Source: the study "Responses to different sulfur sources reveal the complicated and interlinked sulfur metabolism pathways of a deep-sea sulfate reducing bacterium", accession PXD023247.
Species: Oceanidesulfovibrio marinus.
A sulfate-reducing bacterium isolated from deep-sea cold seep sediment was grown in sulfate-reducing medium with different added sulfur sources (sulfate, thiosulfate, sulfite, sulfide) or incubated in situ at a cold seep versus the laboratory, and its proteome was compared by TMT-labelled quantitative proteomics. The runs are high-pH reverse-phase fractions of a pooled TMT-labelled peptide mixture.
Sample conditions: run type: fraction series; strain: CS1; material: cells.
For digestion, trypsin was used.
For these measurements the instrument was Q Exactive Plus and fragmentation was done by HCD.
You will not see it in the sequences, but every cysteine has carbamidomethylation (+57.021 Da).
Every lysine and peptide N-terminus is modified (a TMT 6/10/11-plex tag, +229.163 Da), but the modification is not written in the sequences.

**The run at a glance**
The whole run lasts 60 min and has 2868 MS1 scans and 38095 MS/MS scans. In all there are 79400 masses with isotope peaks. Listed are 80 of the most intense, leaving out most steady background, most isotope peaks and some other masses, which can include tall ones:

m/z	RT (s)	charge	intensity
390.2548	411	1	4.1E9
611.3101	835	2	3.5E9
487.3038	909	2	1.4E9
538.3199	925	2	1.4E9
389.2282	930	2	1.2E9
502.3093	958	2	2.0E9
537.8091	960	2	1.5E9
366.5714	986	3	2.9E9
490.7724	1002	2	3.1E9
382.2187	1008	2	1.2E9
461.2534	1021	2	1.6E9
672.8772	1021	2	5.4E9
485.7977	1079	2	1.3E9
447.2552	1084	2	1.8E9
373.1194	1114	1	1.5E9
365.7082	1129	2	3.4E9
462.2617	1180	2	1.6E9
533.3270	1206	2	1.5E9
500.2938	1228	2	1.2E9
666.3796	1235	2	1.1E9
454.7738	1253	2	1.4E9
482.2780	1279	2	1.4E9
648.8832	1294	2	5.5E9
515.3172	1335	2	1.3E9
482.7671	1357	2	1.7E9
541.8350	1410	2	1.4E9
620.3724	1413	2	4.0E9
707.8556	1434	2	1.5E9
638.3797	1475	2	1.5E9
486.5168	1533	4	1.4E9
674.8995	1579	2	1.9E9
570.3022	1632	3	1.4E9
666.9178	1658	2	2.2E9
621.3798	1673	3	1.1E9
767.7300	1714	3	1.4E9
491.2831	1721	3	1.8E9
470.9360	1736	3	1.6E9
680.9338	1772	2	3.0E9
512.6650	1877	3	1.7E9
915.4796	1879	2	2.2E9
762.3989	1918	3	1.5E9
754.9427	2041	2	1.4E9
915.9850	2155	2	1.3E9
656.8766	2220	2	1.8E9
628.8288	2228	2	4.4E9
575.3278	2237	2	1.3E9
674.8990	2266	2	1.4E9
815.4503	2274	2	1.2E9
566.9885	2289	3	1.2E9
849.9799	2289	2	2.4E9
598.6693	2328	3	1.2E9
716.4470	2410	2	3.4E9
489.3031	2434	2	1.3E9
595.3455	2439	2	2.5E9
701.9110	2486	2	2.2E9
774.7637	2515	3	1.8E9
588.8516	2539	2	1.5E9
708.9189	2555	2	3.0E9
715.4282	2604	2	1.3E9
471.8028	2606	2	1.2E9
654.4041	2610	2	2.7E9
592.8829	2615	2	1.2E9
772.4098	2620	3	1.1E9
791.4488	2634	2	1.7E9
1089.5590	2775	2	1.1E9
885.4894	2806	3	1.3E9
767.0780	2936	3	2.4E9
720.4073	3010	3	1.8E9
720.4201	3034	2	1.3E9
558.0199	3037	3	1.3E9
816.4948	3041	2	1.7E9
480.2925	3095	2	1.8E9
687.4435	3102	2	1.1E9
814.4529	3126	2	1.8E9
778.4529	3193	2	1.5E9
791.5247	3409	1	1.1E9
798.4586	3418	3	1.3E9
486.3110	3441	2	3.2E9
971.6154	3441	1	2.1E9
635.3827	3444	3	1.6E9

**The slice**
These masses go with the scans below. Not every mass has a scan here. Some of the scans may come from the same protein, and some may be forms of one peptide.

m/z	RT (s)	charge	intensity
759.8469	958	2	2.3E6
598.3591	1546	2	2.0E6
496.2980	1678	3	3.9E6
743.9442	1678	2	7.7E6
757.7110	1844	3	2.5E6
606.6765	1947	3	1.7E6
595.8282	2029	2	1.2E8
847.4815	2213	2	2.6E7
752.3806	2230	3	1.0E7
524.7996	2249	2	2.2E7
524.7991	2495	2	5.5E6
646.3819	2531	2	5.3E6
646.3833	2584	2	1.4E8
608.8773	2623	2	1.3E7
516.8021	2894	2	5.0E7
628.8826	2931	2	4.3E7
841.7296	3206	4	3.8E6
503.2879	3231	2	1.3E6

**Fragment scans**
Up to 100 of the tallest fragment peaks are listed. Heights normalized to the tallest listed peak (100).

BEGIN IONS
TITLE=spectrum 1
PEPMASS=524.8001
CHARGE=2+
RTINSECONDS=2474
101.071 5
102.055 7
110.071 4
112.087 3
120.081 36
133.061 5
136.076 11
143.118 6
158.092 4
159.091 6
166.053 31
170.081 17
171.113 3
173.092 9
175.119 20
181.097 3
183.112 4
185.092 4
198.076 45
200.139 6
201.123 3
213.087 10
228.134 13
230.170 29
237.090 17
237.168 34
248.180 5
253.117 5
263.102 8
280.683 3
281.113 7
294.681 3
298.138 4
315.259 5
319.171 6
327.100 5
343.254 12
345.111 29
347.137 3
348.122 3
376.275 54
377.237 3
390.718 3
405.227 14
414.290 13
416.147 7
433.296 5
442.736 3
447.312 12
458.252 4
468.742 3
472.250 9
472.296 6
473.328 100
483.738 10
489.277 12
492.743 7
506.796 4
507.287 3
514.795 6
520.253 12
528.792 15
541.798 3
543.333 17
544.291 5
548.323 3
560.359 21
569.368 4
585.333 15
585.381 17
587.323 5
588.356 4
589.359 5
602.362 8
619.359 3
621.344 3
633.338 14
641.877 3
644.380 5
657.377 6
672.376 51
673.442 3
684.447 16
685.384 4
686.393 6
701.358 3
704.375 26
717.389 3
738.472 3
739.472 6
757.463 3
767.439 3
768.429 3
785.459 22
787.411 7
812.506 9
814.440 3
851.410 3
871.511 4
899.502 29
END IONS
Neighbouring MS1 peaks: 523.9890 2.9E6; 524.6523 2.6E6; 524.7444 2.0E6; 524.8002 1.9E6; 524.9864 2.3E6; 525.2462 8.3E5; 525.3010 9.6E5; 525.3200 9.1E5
Shortlist:
  IELVQAM(ox) [0.75]
Assigned peaks: imm Q (101.071), imm E (102.055), y1 (166.053), y2-CH4SO (173.092), intact tag (230.170), y2 (237.090), a1 (315.259), b1 (343.254), y3-H2O (347.137), y3-NH3 (348.122), b2 (472.296), b3 (585.381), b4 (684.447), b5 (812.506)

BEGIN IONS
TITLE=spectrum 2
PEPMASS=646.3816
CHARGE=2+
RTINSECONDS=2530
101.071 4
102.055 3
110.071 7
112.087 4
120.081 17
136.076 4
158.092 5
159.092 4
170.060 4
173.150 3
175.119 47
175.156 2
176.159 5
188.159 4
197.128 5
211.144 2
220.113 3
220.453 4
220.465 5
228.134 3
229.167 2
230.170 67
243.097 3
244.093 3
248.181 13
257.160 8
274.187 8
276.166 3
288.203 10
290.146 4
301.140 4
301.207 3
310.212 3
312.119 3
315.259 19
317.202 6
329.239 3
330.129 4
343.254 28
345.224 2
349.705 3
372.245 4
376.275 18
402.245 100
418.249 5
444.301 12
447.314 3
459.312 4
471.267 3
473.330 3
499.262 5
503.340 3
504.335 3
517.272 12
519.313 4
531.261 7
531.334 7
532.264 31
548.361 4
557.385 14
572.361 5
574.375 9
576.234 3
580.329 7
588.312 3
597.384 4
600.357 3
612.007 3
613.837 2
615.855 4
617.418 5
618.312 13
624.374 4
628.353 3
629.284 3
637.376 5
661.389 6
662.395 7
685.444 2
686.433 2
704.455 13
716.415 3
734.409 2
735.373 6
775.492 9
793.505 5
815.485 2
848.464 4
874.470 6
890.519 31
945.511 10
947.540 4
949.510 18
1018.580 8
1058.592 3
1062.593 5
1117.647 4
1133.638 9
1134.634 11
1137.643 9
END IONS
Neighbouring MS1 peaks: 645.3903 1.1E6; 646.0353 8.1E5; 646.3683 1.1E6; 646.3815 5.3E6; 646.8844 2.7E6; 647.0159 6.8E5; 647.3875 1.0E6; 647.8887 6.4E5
Shortlist:
  ITIFADGAVR [0.99]
Assigned peaks: imm R-NH3 (112.087), imm F (120.081), y1-NH3 (158.092), y1 (175.119), int(GAV) (228.134), intact tag (230.170), int(ADG) (244.093), y2-NH3 (257.160), y2 (274.187), a1 (315.259), b1 (343.254), y3 (345.224), y4 (402.245), b2 (444.301), y5-H2O (499.262), y5 (517.272), b3 (557.385), y6 (588.312), p-H2O^2 (637.376), b4 (704.455), y7 (735.373), b5 (775.492), y8 (848.464), b6 (890.519), b7 (947.540), y9 (949.510), b8 (1018.580), b9 (1117.647)

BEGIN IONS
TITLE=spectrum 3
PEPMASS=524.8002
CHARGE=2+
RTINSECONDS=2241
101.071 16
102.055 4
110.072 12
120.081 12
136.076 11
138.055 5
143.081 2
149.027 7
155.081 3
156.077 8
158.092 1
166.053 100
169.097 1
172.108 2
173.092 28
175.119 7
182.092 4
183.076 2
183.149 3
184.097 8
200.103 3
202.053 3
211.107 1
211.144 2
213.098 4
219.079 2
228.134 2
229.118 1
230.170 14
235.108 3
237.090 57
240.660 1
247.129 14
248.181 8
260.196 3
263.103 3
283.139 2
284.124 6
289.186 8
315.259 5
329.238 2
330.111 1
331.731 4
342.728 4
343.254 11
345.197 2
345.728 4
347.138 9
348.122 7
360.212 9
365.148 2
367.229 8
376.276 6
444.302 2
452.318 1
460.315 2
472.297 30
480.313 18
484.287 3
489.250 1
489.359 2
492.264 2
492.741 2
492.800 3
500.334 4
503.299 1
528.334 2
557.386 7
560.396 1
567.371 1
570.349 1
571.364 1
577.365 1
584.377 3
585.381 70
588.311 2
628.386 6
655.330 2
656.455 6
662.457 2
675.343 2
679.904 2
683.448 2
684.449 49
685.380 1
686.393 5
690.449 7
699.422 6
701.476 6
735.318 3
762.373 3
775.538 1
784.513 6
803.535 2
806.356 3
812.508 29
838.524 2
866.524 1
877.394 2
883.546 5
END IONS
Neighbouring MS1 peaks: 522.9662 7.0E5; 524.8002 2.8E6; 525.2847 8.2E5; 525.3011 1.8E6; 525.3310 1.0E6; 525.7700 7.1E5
Shortlist:
  IELVQAM(ox) [0.99]
Assigned peaks: imm Q (101.071), imm E (102.055), y1 (166.053), int(QA-CO) (172.108), y2-CH4SO (173.092), int(QA) (200.103), y2-H2O (219.079), int(VQ) (228.134), intact tag (230.170), y2 (237.090), a1 (315.259), b1 (343.254), y3-H2O (347.138), y3-NH3 (348.122), y3 (365.148), a2 (444.302), b2 (472.297), p-CH4SO^2 (492.800), a3 (557.386), b3-H2O (567.371), b3 (585.381), a4 (656.455), b4 (684.449), a5 (784.513), b5 (812.508), b6-NH3 (866.524), b6 (883.546)

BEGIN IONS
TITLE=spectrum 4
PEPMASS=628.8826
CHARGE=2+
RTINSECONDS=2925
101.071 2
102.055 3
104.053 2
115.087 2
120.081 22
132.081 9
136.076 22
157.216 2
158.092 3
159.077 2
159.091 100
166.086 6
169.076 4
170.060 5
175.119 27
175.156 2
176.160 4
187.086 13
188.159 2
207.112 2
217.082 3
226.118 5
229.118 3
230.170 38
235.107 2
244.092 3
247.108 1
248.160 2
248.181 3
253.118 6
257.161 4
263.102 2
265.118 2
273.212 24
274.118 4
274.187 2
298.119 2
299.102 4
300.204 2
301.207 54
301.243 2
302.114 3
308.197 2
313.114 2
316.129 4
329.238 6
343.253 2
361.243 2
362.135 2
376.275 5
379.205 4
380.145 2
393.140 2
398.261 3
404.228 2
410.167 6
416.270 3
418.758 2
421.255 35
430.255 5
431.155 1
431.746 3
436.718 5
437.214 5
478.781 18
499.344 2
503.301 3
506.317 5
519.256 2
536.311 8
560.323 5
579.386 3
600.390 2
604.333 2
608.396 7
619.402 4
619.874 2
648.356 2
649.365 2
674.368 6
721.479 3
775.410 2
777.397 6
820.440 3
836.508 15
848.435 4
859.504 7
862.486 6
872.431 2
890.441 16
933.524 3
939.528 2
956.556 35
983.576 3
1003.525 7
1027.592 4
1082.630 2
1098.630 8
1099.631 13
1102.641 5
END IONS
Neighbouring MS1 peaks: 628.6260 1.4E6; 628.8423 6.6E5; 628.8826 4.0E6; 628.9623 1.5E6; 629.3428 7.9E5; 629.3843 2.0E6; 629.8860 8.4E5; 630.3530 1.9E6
Shortlist:
  APPLIDFVR [0.99]
Assigned peaks: imm F (120.081), y1-NH3 (158.092), y1 (175.119), intact tag (230.170), y2-NH3 (257.161), a1 (273.212), y2 (274.187), b1 (301.207), int(PPL) (308.197), b2 (398.261), y3-NH3 (404.228), y3 (421.255), y7^2 (430.255), y8^2 (478.781), y4-NH3 (519.256), int(PPLID) (536.311), b4 (608.396), p-H2O^2 (619.874), y5 (649.365), b5 (721.479), b6 (836.508), y7 (859.504), y8-NH3 (939.528), y8 (956.556), b7 (983.576)

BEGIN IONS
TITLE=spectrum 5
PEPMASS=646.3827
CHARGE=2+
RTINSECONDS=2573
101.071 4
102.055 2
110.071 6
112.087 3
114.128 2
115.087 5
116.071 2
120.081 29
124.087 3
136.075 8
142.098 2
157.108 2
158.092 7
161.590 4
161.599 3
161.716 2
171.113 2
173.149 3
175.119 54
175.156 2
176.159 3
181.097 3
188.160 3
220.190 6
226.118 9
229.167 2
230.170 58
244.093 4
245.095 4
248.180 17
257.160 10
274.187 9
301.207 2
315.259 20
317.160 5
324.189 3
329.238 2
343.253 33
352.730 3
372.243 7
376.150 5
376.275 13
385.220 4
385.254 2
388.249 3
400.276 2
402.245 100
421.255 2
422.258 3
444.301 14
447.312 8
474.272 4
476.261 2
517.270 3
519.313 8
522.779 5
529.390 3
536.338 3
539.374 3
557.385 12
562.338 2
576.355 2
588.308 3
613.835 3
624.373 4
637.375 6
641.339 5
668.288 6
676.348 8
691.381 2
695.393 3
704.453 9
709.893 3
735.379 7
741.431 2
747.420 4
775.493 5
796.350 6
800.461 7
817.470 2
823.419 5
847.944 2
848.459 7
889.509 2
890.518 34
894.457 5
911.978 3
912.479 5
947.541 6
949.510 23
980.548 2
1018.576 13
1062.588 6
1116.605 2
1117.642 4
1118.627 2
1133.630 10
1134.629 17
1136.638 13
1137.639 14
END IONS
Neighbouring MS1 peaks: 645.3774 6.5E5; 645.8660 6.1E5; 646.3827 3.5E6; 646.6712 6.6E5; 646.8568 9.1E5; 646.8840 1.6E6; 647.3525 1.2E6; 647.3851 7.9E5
Same precursor as scan 2. The peaks in common include that scan's y1, y2, y4, y5, y6, y7, y8 and y9.
Shortlist:
  ITIFADGAVR [0.99]
Assigned peaks: imm R-NH3 (112.087), imm F (120.081), y1-H2O (157.108), y1-NH3 (158.092), int(AV) (171.113), y1 (175.119), intact tag (230.170), int(ADG) (244.093), y2-NH3 (257.160), y2 (274.187), a1 (315.259), b1 (343.253), y4-NH3 (385.220), y4 (402.245), b2 (444.301), y5 (517.270), a3 (529.390), b3-H2O (539.374), b3 (557.385), y6 (588.308), p-H2O^2 (637.375), b4 (704.453), y7 (735.379), b5 (775.493), y8 (848.459), b6 (890.518), b7 (947.541), y9 (949.510), b8 (1018.576), b9 (1117.642)

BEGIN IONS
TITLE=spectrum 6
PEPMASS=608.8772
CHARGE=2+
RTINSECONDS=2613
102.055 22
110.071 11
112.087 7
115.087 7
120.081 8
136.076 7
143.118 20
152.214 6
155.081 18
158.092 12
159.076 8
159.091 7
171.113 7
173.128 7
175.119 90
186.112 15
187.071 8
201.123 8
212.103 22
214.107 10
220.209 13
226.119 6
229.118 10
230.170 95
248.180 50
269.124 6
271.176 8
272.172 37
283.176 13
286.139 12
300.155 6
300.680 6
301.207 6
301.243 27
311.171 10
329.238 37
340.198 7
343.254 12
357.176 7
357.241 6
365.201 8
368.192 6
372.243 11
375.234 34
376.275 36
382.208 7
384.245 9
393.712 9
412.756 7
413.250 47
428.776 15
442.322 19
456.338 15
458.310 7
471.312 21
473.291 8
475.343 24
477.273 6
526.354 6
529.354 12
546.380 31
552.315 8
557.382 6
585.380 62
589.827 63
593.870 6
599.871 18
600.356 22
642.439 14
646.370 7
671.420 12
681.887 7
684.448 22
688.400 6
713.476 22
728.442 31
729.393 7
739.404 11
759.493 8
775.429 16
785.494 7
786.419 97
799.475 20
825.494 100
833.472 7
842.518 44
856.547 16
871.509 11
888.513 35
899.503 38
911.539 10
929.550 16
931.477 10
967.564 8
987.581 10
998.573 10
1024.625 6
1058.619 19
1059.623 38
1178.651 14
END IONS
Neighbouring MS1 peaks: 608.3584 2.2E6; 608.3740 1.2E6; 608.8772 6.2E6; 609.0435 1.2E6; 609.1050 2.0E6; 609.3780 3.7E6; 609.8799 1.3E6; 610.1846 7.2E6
Shortlist:
  VLSLAESIR [0.99]
Assigned peaks: imm E (102.055), imm R-NH3 (112.087), y1-NH3 (158.092), y1 (175.119), intact tag (230.170), y2-NH3 (271.176), a1 (301.243), b1 (329.238), y3 (375.234), b2 (442.322), b3 (529.354), p-H2O^2 (599.871), b4 (642.439), y6 (688.400), b5 (713.476), y7 (775.429), b6 (842.518), y8 (888.513), b7-H2O (911.539), b7 (929.550), b8-H2O (1024.625)

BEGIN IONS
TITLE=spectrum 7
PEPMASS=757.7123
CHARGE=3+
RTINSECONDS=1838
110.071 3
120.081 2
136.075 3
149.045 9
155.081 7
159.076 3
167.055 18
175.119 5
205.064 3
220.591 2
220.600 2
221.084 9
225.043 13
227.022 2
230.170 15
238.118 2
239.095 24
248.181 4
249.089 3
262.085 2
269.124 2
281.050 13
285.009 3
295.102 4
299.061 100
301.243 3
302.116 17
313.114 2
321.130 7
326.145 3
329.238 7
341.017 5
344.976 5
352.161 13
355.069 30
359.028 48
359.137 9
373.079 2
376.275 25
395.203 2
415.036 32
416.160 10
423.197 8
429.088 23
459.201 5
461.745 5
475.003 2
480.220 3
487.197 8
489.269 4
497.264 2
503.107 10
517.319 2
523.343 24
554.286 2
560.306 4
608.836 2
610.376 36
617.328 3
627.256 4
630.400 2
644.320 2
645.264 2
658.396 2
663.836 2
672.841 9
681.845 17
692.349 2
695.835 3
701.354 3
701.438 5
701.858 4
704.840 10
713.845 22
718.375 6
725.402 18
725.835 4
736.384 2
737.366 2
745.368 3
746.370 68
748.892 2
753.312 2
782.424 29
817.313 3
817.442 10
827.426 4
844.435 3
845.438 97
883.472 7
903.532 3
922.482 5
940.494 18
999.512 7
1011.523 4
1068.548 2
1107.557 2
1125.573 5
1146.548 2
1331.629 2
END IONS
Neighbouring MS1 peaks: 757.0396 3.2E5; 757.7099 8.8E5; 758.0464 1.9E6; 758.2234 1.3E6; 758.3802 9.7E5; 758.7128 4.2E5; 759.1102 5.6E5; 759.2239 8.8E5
Shortlist:
  VCAGEVPGM(ox)GGAGTGN(deam)SFK [0.99]
Assigned peaks: imm F (120.081), int(PG) (155.081), int(GT) (159.076), int(GM(ox)) (205.064), intact tag (230.170), int(GM(ox)G) (262.085), a1 (301.243), int(PGM(ox)) (302.116), b1 (329.238), int(PGM(ox)G) (359.137), y1 (376.275), int(PGM(ox)GG) (416.160), y7-H2O^2 (461.745), int(PGM(ox)GGA) (487.197), b2 (489.269), y8-H2O^2 (497.264), y2 (523.343), y10-H2O^2 (554.286), b3 (560.306), y3 (610.376), b4 (617.328), y13-CH4SO^2 (681.845), y13-H2O^2 (704.840), y13^2 (713.845), a5 (718.375), y4 (725.402), b5 (746.370), y5 (782.424), a6 (817.442), b6-H2O (827.426), b6 (845.438), y6 (883.472), y7-H2O (922.482), y7 (940.494), b8 (999.512), y8 (1011.523), y9 (1068.548), y10-H2O (1107.557), y10 (1125.573), b9 (1146.548), b12 (1331.629)

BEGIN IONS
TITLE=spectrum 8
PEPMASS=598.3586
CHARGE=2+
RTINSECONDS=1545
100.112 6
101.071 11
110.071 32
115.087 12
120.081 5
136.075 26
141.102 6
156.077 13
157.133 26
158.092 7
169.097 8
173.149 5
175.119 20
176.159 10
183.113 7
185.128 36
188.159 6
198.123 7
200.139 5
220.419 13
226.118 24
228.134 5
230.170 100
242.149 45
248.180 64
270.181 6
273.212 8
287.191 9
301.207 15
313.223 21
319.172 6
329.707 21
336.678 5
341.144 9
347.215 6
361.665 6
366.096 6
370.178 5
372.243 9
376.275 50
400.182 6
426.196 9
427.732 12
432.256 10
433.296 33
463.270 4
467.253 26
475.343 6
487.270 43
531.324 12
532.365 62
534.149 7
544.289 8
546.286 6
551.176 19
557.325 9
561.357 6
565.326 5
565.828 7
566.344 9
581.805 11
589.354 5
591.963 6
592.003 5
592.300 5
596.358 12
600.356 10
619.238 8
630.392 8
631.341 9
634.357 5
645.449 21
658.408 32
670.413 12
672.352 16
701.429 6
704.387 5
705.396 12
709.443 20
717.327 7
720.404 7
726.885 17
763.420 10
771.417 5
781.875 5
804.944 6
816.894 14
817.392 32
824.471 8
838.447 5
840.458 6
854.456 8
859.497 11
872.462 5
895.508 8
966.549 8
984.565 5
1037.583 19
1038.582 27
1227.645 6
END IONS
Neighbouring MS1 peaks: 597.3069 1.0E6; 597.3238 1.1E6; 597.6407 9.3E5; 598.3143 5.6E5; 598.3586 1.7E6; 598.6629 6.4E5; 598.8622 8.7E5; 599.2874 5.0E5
Shortlist:
  AADLYGK [0.99]
Assigned peaks: imm Y (136.075), intact tag (230.170), a1 (273.212), b1 (301.207), b2 (372.243), y1 (376.275), y2 (433.296), b3 (487.270), p-H2O^2 (589.354), y3 (596.358), b4 (600.356), y4 (709.443), b5 (763.420), y5 (824.471), y6 (895.508)

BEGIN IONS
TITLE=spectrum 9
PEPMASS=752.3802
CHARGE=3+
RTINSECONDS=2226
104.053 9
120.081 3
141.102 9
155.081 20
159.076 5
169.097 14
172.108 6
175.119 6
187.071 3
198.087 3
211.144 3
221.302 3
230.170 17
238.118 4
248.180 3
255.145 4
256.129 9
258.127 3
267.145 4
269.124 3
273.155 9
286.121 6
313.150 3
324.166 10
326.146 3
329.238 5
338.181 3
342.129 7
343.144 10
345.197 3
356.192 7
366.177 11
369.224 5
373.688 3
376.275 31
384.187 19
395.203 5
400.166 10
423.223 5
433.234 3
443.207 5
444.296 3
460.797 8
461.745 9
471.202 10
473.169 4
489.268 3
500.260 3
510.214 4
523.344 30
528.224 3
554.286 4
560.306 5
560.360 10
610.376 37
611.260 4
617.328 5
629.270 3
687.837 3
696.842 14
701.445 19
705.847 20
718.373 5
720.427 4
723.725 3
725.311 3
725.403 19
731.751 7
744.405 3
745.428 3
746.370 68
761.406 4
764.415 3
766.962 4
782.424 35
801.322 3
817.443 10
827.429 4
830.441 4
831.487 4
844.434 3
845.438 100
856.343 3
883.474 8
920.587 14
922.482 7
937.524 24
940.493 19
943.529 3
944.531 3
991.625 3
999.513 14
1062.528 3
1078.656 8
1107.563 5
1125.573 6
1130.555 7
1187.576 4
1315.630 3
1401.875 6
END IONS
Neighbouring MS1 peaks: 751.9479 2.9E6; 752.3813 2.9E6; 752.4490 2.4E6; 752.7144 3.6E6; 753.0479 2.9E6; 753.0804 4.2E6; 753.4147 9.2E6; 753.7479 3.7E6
Compared with scan 7, the neutral mass is about 16.00 Da lighter. Shared peaks include scan 7's y1, y2, y3, y4, y5, y6, y7 and y10. Shifted by that mass, divided by the ion's charge: that scan's b9 to 1130.555, b12 to 1315.630, y13^2 to 705.847.
Shortlist:
  VCAGEVPGMGGAGTGN(deam)SFK [0.99]
Assigned peaks: imm M (104.053), imm F (120.081), int(PG) (155.081), int(GT) (159.076), int(GE) (187.071), intact tag (230.170), int(PGM) (286.121), b1 (329.238), int(PGMG) (343.144), y1 (376.275), int(PGMGG) (400.166), y6-H2O^2 (433.234), y7-H2O^2 (461.745), int(PGMGGA) (471.202), b2 (489.268), y2 (523.344), y10-H2O^2 (554.286), b3 (560.306), y3 (610.376), b4 (617.328), y13-H2O^2 (696.842), y13^2 (705.847), a5 (718.373), y4 (725.403), b5 (746.370), y5-H2O (764.415), y5 (782.424), a6 (817.443), b6-H2O (827.429), b6 (845.438), y6 (883.474), y7-H2O (922.482), y7 (940.493), b8 (999.513), y10-H2O (1107.563), y10 (1125.573), b9 (1130.555), b10 (1187.576), b12 (1315.630)

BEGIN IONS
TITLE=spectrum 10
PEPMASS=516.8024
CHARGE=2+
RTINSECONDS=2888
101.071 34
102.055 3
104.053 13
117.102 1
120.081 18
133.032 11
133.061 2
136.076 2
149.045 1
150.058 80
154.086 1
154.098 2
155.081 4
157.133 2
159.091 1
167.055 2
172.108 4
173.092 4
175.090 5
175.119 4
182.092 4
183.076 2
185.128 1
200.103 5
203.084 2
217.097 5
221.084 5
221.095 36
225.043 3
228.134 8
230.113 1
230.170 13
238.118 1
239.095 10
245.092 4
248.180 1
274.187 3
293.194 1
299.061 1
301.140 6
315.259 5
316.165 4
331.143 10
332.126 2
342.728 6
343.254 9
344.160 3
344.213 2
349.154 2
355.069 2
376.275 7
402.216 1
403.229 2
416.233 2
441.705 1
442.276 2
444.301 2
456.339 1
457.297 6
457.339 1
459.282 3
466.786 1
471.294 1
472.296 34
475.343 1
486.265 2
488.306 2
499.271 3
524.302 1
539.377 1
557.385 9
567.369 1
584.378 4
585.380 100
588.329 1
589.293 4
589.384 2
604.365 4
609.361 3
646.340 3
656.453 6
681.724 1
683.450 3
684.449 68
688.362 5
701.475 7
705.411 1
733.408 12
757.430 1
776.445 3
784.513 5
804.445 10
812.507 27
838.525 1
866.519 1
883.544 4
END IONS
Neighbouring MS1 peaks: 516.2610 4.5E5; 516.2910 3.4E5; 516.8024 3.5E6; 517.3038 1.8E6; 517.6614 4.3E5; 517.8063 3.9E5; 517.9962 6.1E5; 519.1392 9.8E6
Relative to scan 3, this peptide measures about 16.00 Da lighter. The peaks in common include that scan's b1, b2, b3, b4, b5 and b6. Shifted by that mass: that scan's y1 to 150.058, y2 to 221.095, y3 to 349.154.
Shortlist:
  IELVQAM [0.99]
Assigned peaks: imm Q (101.071), imm E (102.055), imm M (104.053), y1 (150.058), int(QA-CO) (172.108), int(QA) (200.103), y2-H2O (203.084), y2 (221.095), int(VQ) (228.134), intact tag (230.170), a1 (315.259), y3-H2O (331.143), y3-NH3 (332.126), b1 (343.254), y3 (349.154), a2 (444.301), b2 (472.296), a3 (557.385), b3-H2O (567.369), b3 (585.380), a4 (656.453), b4 (684.449), a5 (784.513), b5 (812.507), b6-NH3 (866.519), b6 (883.544)

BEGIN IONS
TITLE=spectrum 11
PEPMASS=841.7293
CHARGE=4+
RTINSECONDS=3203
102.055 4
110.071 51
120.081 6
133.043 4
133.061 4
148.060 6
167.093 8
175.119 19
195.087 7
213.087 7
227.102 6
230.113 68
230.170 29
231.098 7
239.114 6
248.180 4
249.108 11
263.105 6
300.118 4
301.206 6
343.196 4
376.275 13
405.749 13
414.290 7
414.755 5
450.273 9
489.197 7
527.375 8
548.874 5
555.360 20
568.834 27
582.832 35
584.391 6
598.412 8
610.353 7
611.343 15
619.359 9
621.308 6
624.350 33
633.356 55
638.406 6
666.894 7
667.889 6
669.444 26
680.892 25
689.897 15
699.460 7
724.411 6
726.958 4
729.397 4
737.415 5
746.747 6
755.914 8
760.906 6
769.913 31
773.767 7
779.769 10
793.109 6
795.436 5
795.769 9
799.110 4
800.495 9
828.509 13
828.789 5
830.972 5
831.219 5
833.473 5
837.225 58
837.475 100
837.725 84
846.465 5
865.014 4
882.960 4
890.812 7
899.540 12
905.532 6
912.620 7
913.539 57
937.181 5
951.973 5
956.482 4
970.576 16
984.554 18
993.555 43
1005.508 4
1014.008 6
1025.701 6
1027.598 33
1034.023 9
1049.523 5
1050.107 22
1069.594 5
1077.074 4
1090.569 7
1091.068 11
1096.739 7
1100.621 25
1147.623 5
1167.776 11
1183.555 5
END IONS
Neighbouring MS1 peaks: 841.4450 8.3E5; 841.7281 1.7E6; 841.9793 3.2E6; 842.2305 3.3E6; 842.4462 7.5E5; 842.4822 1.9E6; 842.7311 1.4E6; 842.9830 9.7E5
Shortlist:
  ALLATEAAGHTICPEFDAVAALKPVALR [0.99]
Assigned peaks: imm E (102.055), imm H (110.071), imm F (120.081), imm C(cam) (133.043), int(GH-CO) (167.093), y1 (175.119), int(GH) (195.087), int(TE-H2O) (213.087), int(PE) (227.102), intact tag (230.170), int(TE) (231.098), int(HT) (239.114), b1 (301.206), b2 (414.290), int(PEFD) (489.197), b3 (527.375), y8^2 (548.874), y5 (555.360), b10^2 (582.832), y9^2 (584.391), b4 (598.412), b11-H2O^2 (624.350), b11^2 (633.356), y11^2 (669.444), b12-H2O^2 (680.892), b12^2 (689.897), b5 (699.460), y12^2 (726.958), b13-H2O^2 (760.906), b13^2 (769.913), y19^3 (779.769), y13^2 (800.495), b6 (828.509), p-H2O^4 (837.225), p-NH3^4 (837.475), p-NH3^4 iso1 (837.725), y14^2 (865.014), b15^2 (882.960), b7 (899.540), y6 (912.620), y15^2 (913.539), b23^3 (937.181), b8 (970.576), y16-H2O^2 (984.554), y16^2 (993.555), b17^2 (1014.008), y7 (1025.701), b9 (1027.598), b18^2 (1049.523), y8 (1096.739), y18^2 (1100.621), y9 (1167.776)

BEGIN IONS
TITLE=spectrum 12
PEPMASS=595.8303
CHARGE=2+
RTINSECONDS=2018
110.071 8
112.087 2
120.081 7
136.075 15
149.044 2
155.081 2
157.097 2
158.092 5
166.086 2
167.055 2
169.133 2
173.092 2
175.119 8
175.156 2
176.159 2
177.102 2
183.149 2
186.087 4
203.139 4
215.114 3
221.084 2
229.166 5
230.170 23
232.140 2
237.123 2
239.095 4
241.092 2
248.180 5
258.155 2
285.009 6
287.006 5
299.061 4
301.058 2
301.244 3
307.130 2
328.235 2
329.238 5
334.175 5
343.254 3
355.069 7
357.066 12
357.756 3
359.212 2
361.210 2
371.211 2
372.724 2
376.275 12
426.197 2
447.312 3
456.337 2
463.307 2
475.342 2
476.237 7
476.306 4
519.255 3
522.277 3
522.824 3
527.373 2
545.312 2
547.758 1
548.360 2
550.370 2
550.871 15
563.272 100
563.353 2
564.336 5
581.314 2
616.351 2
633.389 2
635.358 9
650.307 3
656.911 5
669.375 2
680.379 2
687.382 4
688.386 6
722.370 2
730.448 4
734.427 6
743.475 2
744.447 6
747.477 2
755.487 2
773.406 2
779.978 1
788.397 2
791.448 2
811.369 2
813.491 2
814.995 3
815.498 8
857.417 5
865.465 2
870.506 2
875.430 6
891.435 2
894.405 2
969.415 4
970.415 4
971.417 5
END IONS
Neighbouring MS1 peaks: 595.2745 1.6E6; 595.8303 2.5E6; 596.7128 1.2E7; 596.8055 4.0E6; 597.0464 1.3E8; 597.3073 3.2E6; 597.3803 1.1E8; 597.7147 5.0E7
Shortlist:
  TVDADGSIIA [0.45]
Assigned peaks: y2 (203.139), intact tag (230.170), b3 (545.312), b4 (616.351), b6 (788.397), b7-H2O (857.417), b7 (875.430)

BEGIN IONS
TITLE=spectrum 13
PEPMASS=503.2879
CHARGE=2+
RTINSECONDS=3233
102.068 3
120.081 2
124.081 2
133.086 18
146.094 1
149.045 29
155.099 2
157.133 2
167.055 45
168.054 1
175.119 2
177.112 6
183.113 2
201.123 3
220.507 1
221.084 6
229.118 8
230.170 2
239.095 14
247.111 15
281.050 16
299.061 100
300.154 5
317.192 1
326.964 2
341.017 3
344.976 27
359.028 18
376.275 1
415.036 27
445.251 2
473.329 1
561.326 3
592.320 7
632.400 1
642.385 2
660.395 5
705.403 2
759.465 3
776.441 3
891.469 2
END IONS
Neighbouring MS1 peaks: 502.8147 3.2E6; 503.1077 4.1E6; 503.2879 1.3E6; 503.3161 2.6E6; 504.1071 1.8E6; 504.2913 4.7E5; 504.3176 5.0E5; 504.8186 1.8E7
Shortlist: no confident match

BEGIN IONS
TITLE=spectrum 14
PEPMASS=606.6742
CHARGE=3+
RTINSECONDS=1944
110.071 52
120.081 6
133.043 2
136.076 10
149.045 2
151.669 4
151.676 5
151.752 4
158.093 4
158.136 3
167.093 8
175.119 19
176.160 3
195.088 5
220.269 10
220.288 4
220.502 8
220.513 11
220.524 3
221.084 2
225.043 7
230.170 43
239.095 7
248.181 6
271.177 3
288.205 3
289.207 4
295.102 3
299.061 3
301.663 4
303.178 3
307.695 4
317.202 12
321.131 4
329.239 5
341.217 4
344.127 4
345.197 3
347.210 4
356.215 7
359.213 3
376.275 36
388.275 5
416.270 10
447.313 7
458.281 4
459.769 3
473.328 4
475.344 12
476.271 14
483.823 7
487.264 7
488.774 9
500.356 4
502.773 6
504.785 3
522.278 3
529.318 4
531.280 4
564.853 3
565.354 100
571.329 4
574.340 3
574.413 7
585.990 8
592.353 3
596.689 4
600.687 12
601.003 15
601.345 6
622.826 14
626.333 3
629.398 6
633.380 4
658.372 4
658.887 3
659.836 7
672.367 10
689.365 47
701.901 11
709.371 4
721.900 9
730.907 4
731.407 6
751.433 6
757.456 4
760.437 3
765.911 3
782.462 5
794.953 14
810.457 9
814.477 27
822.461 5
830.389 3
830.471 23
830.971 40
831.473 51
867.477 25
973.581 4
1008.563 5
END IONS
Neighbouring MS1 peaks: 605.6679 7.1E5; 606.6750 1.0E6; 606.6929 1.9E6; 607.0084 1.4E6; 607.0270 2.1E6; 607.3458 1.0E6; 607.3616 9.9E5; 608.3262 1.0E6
Shortlist:
  VEAD(-h2o)IAGHGQEVLIR [0.85]
Assigned peaks: imm H (110.071), y1-NH3 (158.093), y1 (175.119), intact tag (230.170), y2-NH3 (271.177), y2 (288.205), b1 (329.239), b2 (458.281), y8^2 (476.271), y4 (500.356), b8^2 (502.773), y9^2 (504.785), b9-H2O^2 (522.278), b3 (529.318), b9^2 (531.280), p-NH3^3 (601.003), b4 (626.333), y5 (629.398), b11^2 (659.836), b12^2 (709.371), y6 (757.456), b13^2 (765.911), a6 (782.462), b6 (810.457), y7 (814.477), b7 (867.477), y9 (1008.563)

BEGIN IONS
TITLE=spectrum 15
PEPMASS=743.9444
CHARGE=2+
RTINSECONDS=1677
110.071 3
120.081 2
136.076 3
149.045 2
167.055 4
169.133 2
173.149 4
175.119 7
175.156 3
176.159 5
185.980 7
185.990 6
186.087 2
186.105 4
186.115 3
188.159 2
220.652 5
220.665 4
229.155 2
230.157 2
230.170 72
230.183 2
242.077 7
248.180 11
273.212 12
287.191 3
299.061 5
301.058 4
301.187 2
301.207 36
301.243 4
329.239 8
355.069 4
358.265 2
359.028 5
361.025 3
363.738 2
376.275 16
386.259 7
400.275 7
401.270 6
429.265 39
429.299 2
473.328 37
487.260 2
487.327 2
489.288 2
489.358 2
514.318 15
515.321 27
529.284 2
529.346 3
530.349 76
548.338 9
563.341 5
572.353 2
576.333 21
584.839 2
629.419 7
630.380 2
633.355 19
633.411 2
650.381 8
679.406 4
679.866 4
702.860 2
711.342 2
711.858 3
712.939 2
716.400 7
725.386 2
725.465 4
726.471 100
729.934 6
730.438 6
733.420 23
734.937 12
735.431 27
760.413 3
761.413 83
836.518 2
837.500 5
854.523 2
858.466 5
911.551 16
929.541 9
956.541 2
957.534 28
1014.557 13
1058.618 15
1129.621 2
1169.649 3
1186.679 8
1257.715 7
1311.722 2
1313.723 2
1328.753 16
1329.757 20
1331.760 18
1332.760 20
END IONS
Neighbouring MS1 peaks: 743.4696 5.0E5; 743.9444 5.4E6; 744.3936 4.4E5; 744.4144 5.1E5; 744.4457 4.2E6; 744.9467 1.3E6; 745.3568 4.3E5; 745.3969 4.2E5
Shortlist:
  AQFGQPVGPK [0.99]
Assigned peaks: imm F (120.081), int(GQ) (186.087), intact tag (230.170), a1 (273.212), b1 (301.207), y1-H2O (358.265), y5^2 (363.738), y1 (376.275), a2 (401.270), b2 (429.265), y2 (473.328), y3 (530.349), a3 (548.338), b3 (576.333), y4 (629.419), b4 (633.355), y5 (726.471), a5 (733.420), p-H2O^2 (734.937), p-NH3^2 (735.431), b5 (761.413), y6-NH3 (837.500), y6 (854.523), b6 (858.466), y7 (911.551), a7 (929.541), b7 (957.534), b8 (1014.557), y8 (1058.618), y9-NH3 (1169.649), y9 (1186.679)

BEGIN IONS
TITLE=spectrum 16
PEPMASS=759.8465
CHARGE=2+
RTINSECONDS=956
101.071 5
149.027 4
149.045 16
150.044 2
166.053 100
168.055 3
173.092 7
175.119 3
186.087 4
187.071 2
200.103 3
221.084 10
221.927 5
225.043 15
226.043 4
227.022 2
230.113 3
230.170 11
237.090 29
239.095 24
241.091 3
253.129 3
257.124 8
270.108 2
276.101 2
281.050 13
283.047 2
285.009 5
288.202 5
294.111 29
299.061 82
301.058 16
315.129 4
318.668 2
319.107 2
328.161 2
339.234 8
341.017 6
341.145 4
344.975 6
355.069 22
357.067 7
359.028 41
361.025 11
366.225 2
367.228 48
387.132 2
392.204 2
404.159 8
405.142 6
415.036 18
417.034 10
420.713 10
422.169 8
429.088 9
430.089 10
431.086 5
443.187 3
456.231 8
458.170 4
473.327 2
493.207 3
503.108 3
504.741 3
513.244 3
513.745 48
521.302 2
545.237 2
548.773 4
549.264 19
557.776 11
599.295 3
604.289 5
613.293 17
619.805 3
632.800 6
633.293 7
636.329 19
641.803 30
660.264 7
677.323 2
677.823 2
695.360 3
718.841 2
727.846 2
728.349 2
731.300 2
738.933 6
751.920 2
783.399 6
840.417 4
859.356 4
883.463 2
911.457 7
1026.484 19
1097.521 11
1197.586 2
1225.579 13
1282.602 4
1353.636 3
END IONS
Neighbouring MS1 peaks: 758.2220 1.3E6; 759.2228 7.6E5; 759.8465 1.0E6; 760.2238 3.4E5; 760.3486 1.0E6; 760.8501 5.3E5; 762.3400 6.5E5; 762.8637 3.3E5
Shortlist:
  HPGDFGADAQGAM(ox) [0.99]
Assigned peaks: imm Q (101.071), y1 (166.053), y2-CH4SO (173.092), int(QG) (186.087), int(AD) (187.071), int(AQ) (200.103), y3-CH4SO (230.113), intact tag (230.170), y2 (237.090), int(AQG) (257.124), int(PGD) (270.108), y3-H2O (276.101), y3 (294.111), int(DAQ) (315.129), int(AQGA) (328.161), a1 (339.234), b1 (367.228), y4-H2O (404.159), y4-NH3 (405.142), b6^2 (420.713), y4 (422.169), b7^2 (456.231), y5 (493.207), b8-H2O^2 (504.741), b8^2 (513.745), b3 (521.302), int(PGDFGA) (545.237), b9^2 (549.264), b10-H2O^2 (604.289), b10^2 (613.293), b11-H2O^2 (632.800), b11-NH3^2 (633.293), b4 (636.329), b11^2 (641.803), b12^2 (677.323), b12^2 iso1 (677.823), p-CH4SO^2 (727.846), p-CH4SO^2 iso1 (728.349), b5 (783.399), b6 (840.417), a7 (883.463), b7 (911.457), b8 (1026.484), b9 (1097.521), a10 (1197.586), b10 (1225.579), b11 (1282.602), b12 (1353.636)

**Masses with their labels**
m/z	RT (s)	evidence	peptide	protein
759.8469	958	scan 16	HPGDFGADAQGAM(ox)	MB of Equus caballus, a contaminant
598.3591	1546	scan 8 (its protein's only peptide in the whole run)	AADLYGK	Uncharacterized protein (A0A6P1ZL64) (rests on one peptide)
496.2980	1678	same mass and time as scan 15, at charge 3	AQFGQPVGPK	Alpha-hydroxy-acid oxidizing protein (A0ABX6NFN7)
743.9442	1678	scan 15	AQFGQPVGPK	Alpha-hydroxy-acid oxidizing protein (A0ABX6NFN7)
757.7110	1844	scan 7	VCAGEVPGM(ox)GGAGTGN(deam)SFK	Alpha-hydroxy-acid oxidizing protein (A0ABX6NFN7)
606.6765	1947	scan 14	VEAD(-h2o)IAGHGQEVLIR	MB of Equus caballus, a contaminant
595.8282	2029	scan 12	TVDADGSIIA (only a guess)	Alpha-hydroxy-acid oxidizing protein (A0ABX6NFN7), if the peptide is right
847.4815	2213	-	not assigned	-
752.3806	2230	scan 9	VCAGEVPGMGGAGTGN(deam)SFK	Alpha-hydroxy-acid oxidizing protein (A0ABX6NFN7)
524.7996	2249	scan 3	IELVQAM(ox)	Alpha-hydroxy-acid oxidizing protein (A0ABX6NFN7)
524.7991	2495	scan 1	IELVQAM(ox) (uncertain)	Alpha-hydroxy-acid oxidizing protein (A0ABX6NFN7), if the peptide is right
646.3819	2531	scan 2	ITIFADGAVR	Alpha-hydroxy-acid oxidizing protein (A0ABX6NFN7)
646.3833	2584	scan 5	ITIFADGAVR	Alpha-hydroxy-acid oxidizing protein (A0ABX6NFN7)
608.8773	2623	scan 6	VLSLAESIR	Ribose-phosphate pyrophosphokinase N-terminal domain-containing protein (A0A6P1ZEY5)
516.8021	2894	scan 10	IELVQAM	Alpha-hydroxy-acid oxidizing protein (A0ABX6NFN7)
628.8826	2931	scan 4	APPLIDFVR	AarF/ABC1/UbiB kinase family protein (A0A6P1ZI11)
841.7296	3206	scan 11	ALLATEAAGHTICPEFDAVAALKPVALR	AarF/ABC1/UbiB kinase family protein (A0A6P1ZI11)
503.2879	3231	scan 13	not assigned	-

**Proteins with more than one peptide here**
- Scans 2, 3, 5, 7, 9, 10 and 15: 4 peptides of Alpha-hydroxy-acid oxidizing protein (E8L03_10940, A0ABX6NFN7). These scans cover residues 28-46, 184-193, 262-271 and 314-320 of its 337 residues. Scans 1 and 12 may belong here too.
- Scans 4 and 11: 2 peptides of AarF/ABC1/UbiB kinase family protein (DQK91_09495, A0A6P1ZI11). These scans cover residues 351-359 and 409-436 of its 559 residues.
- Scans 14 and 16: 2 peptides of Myoglobin (MB, P68082, Equus caballus), a common contaminant. These scans cover residues 18-32 and 120-132 of its 154 residues.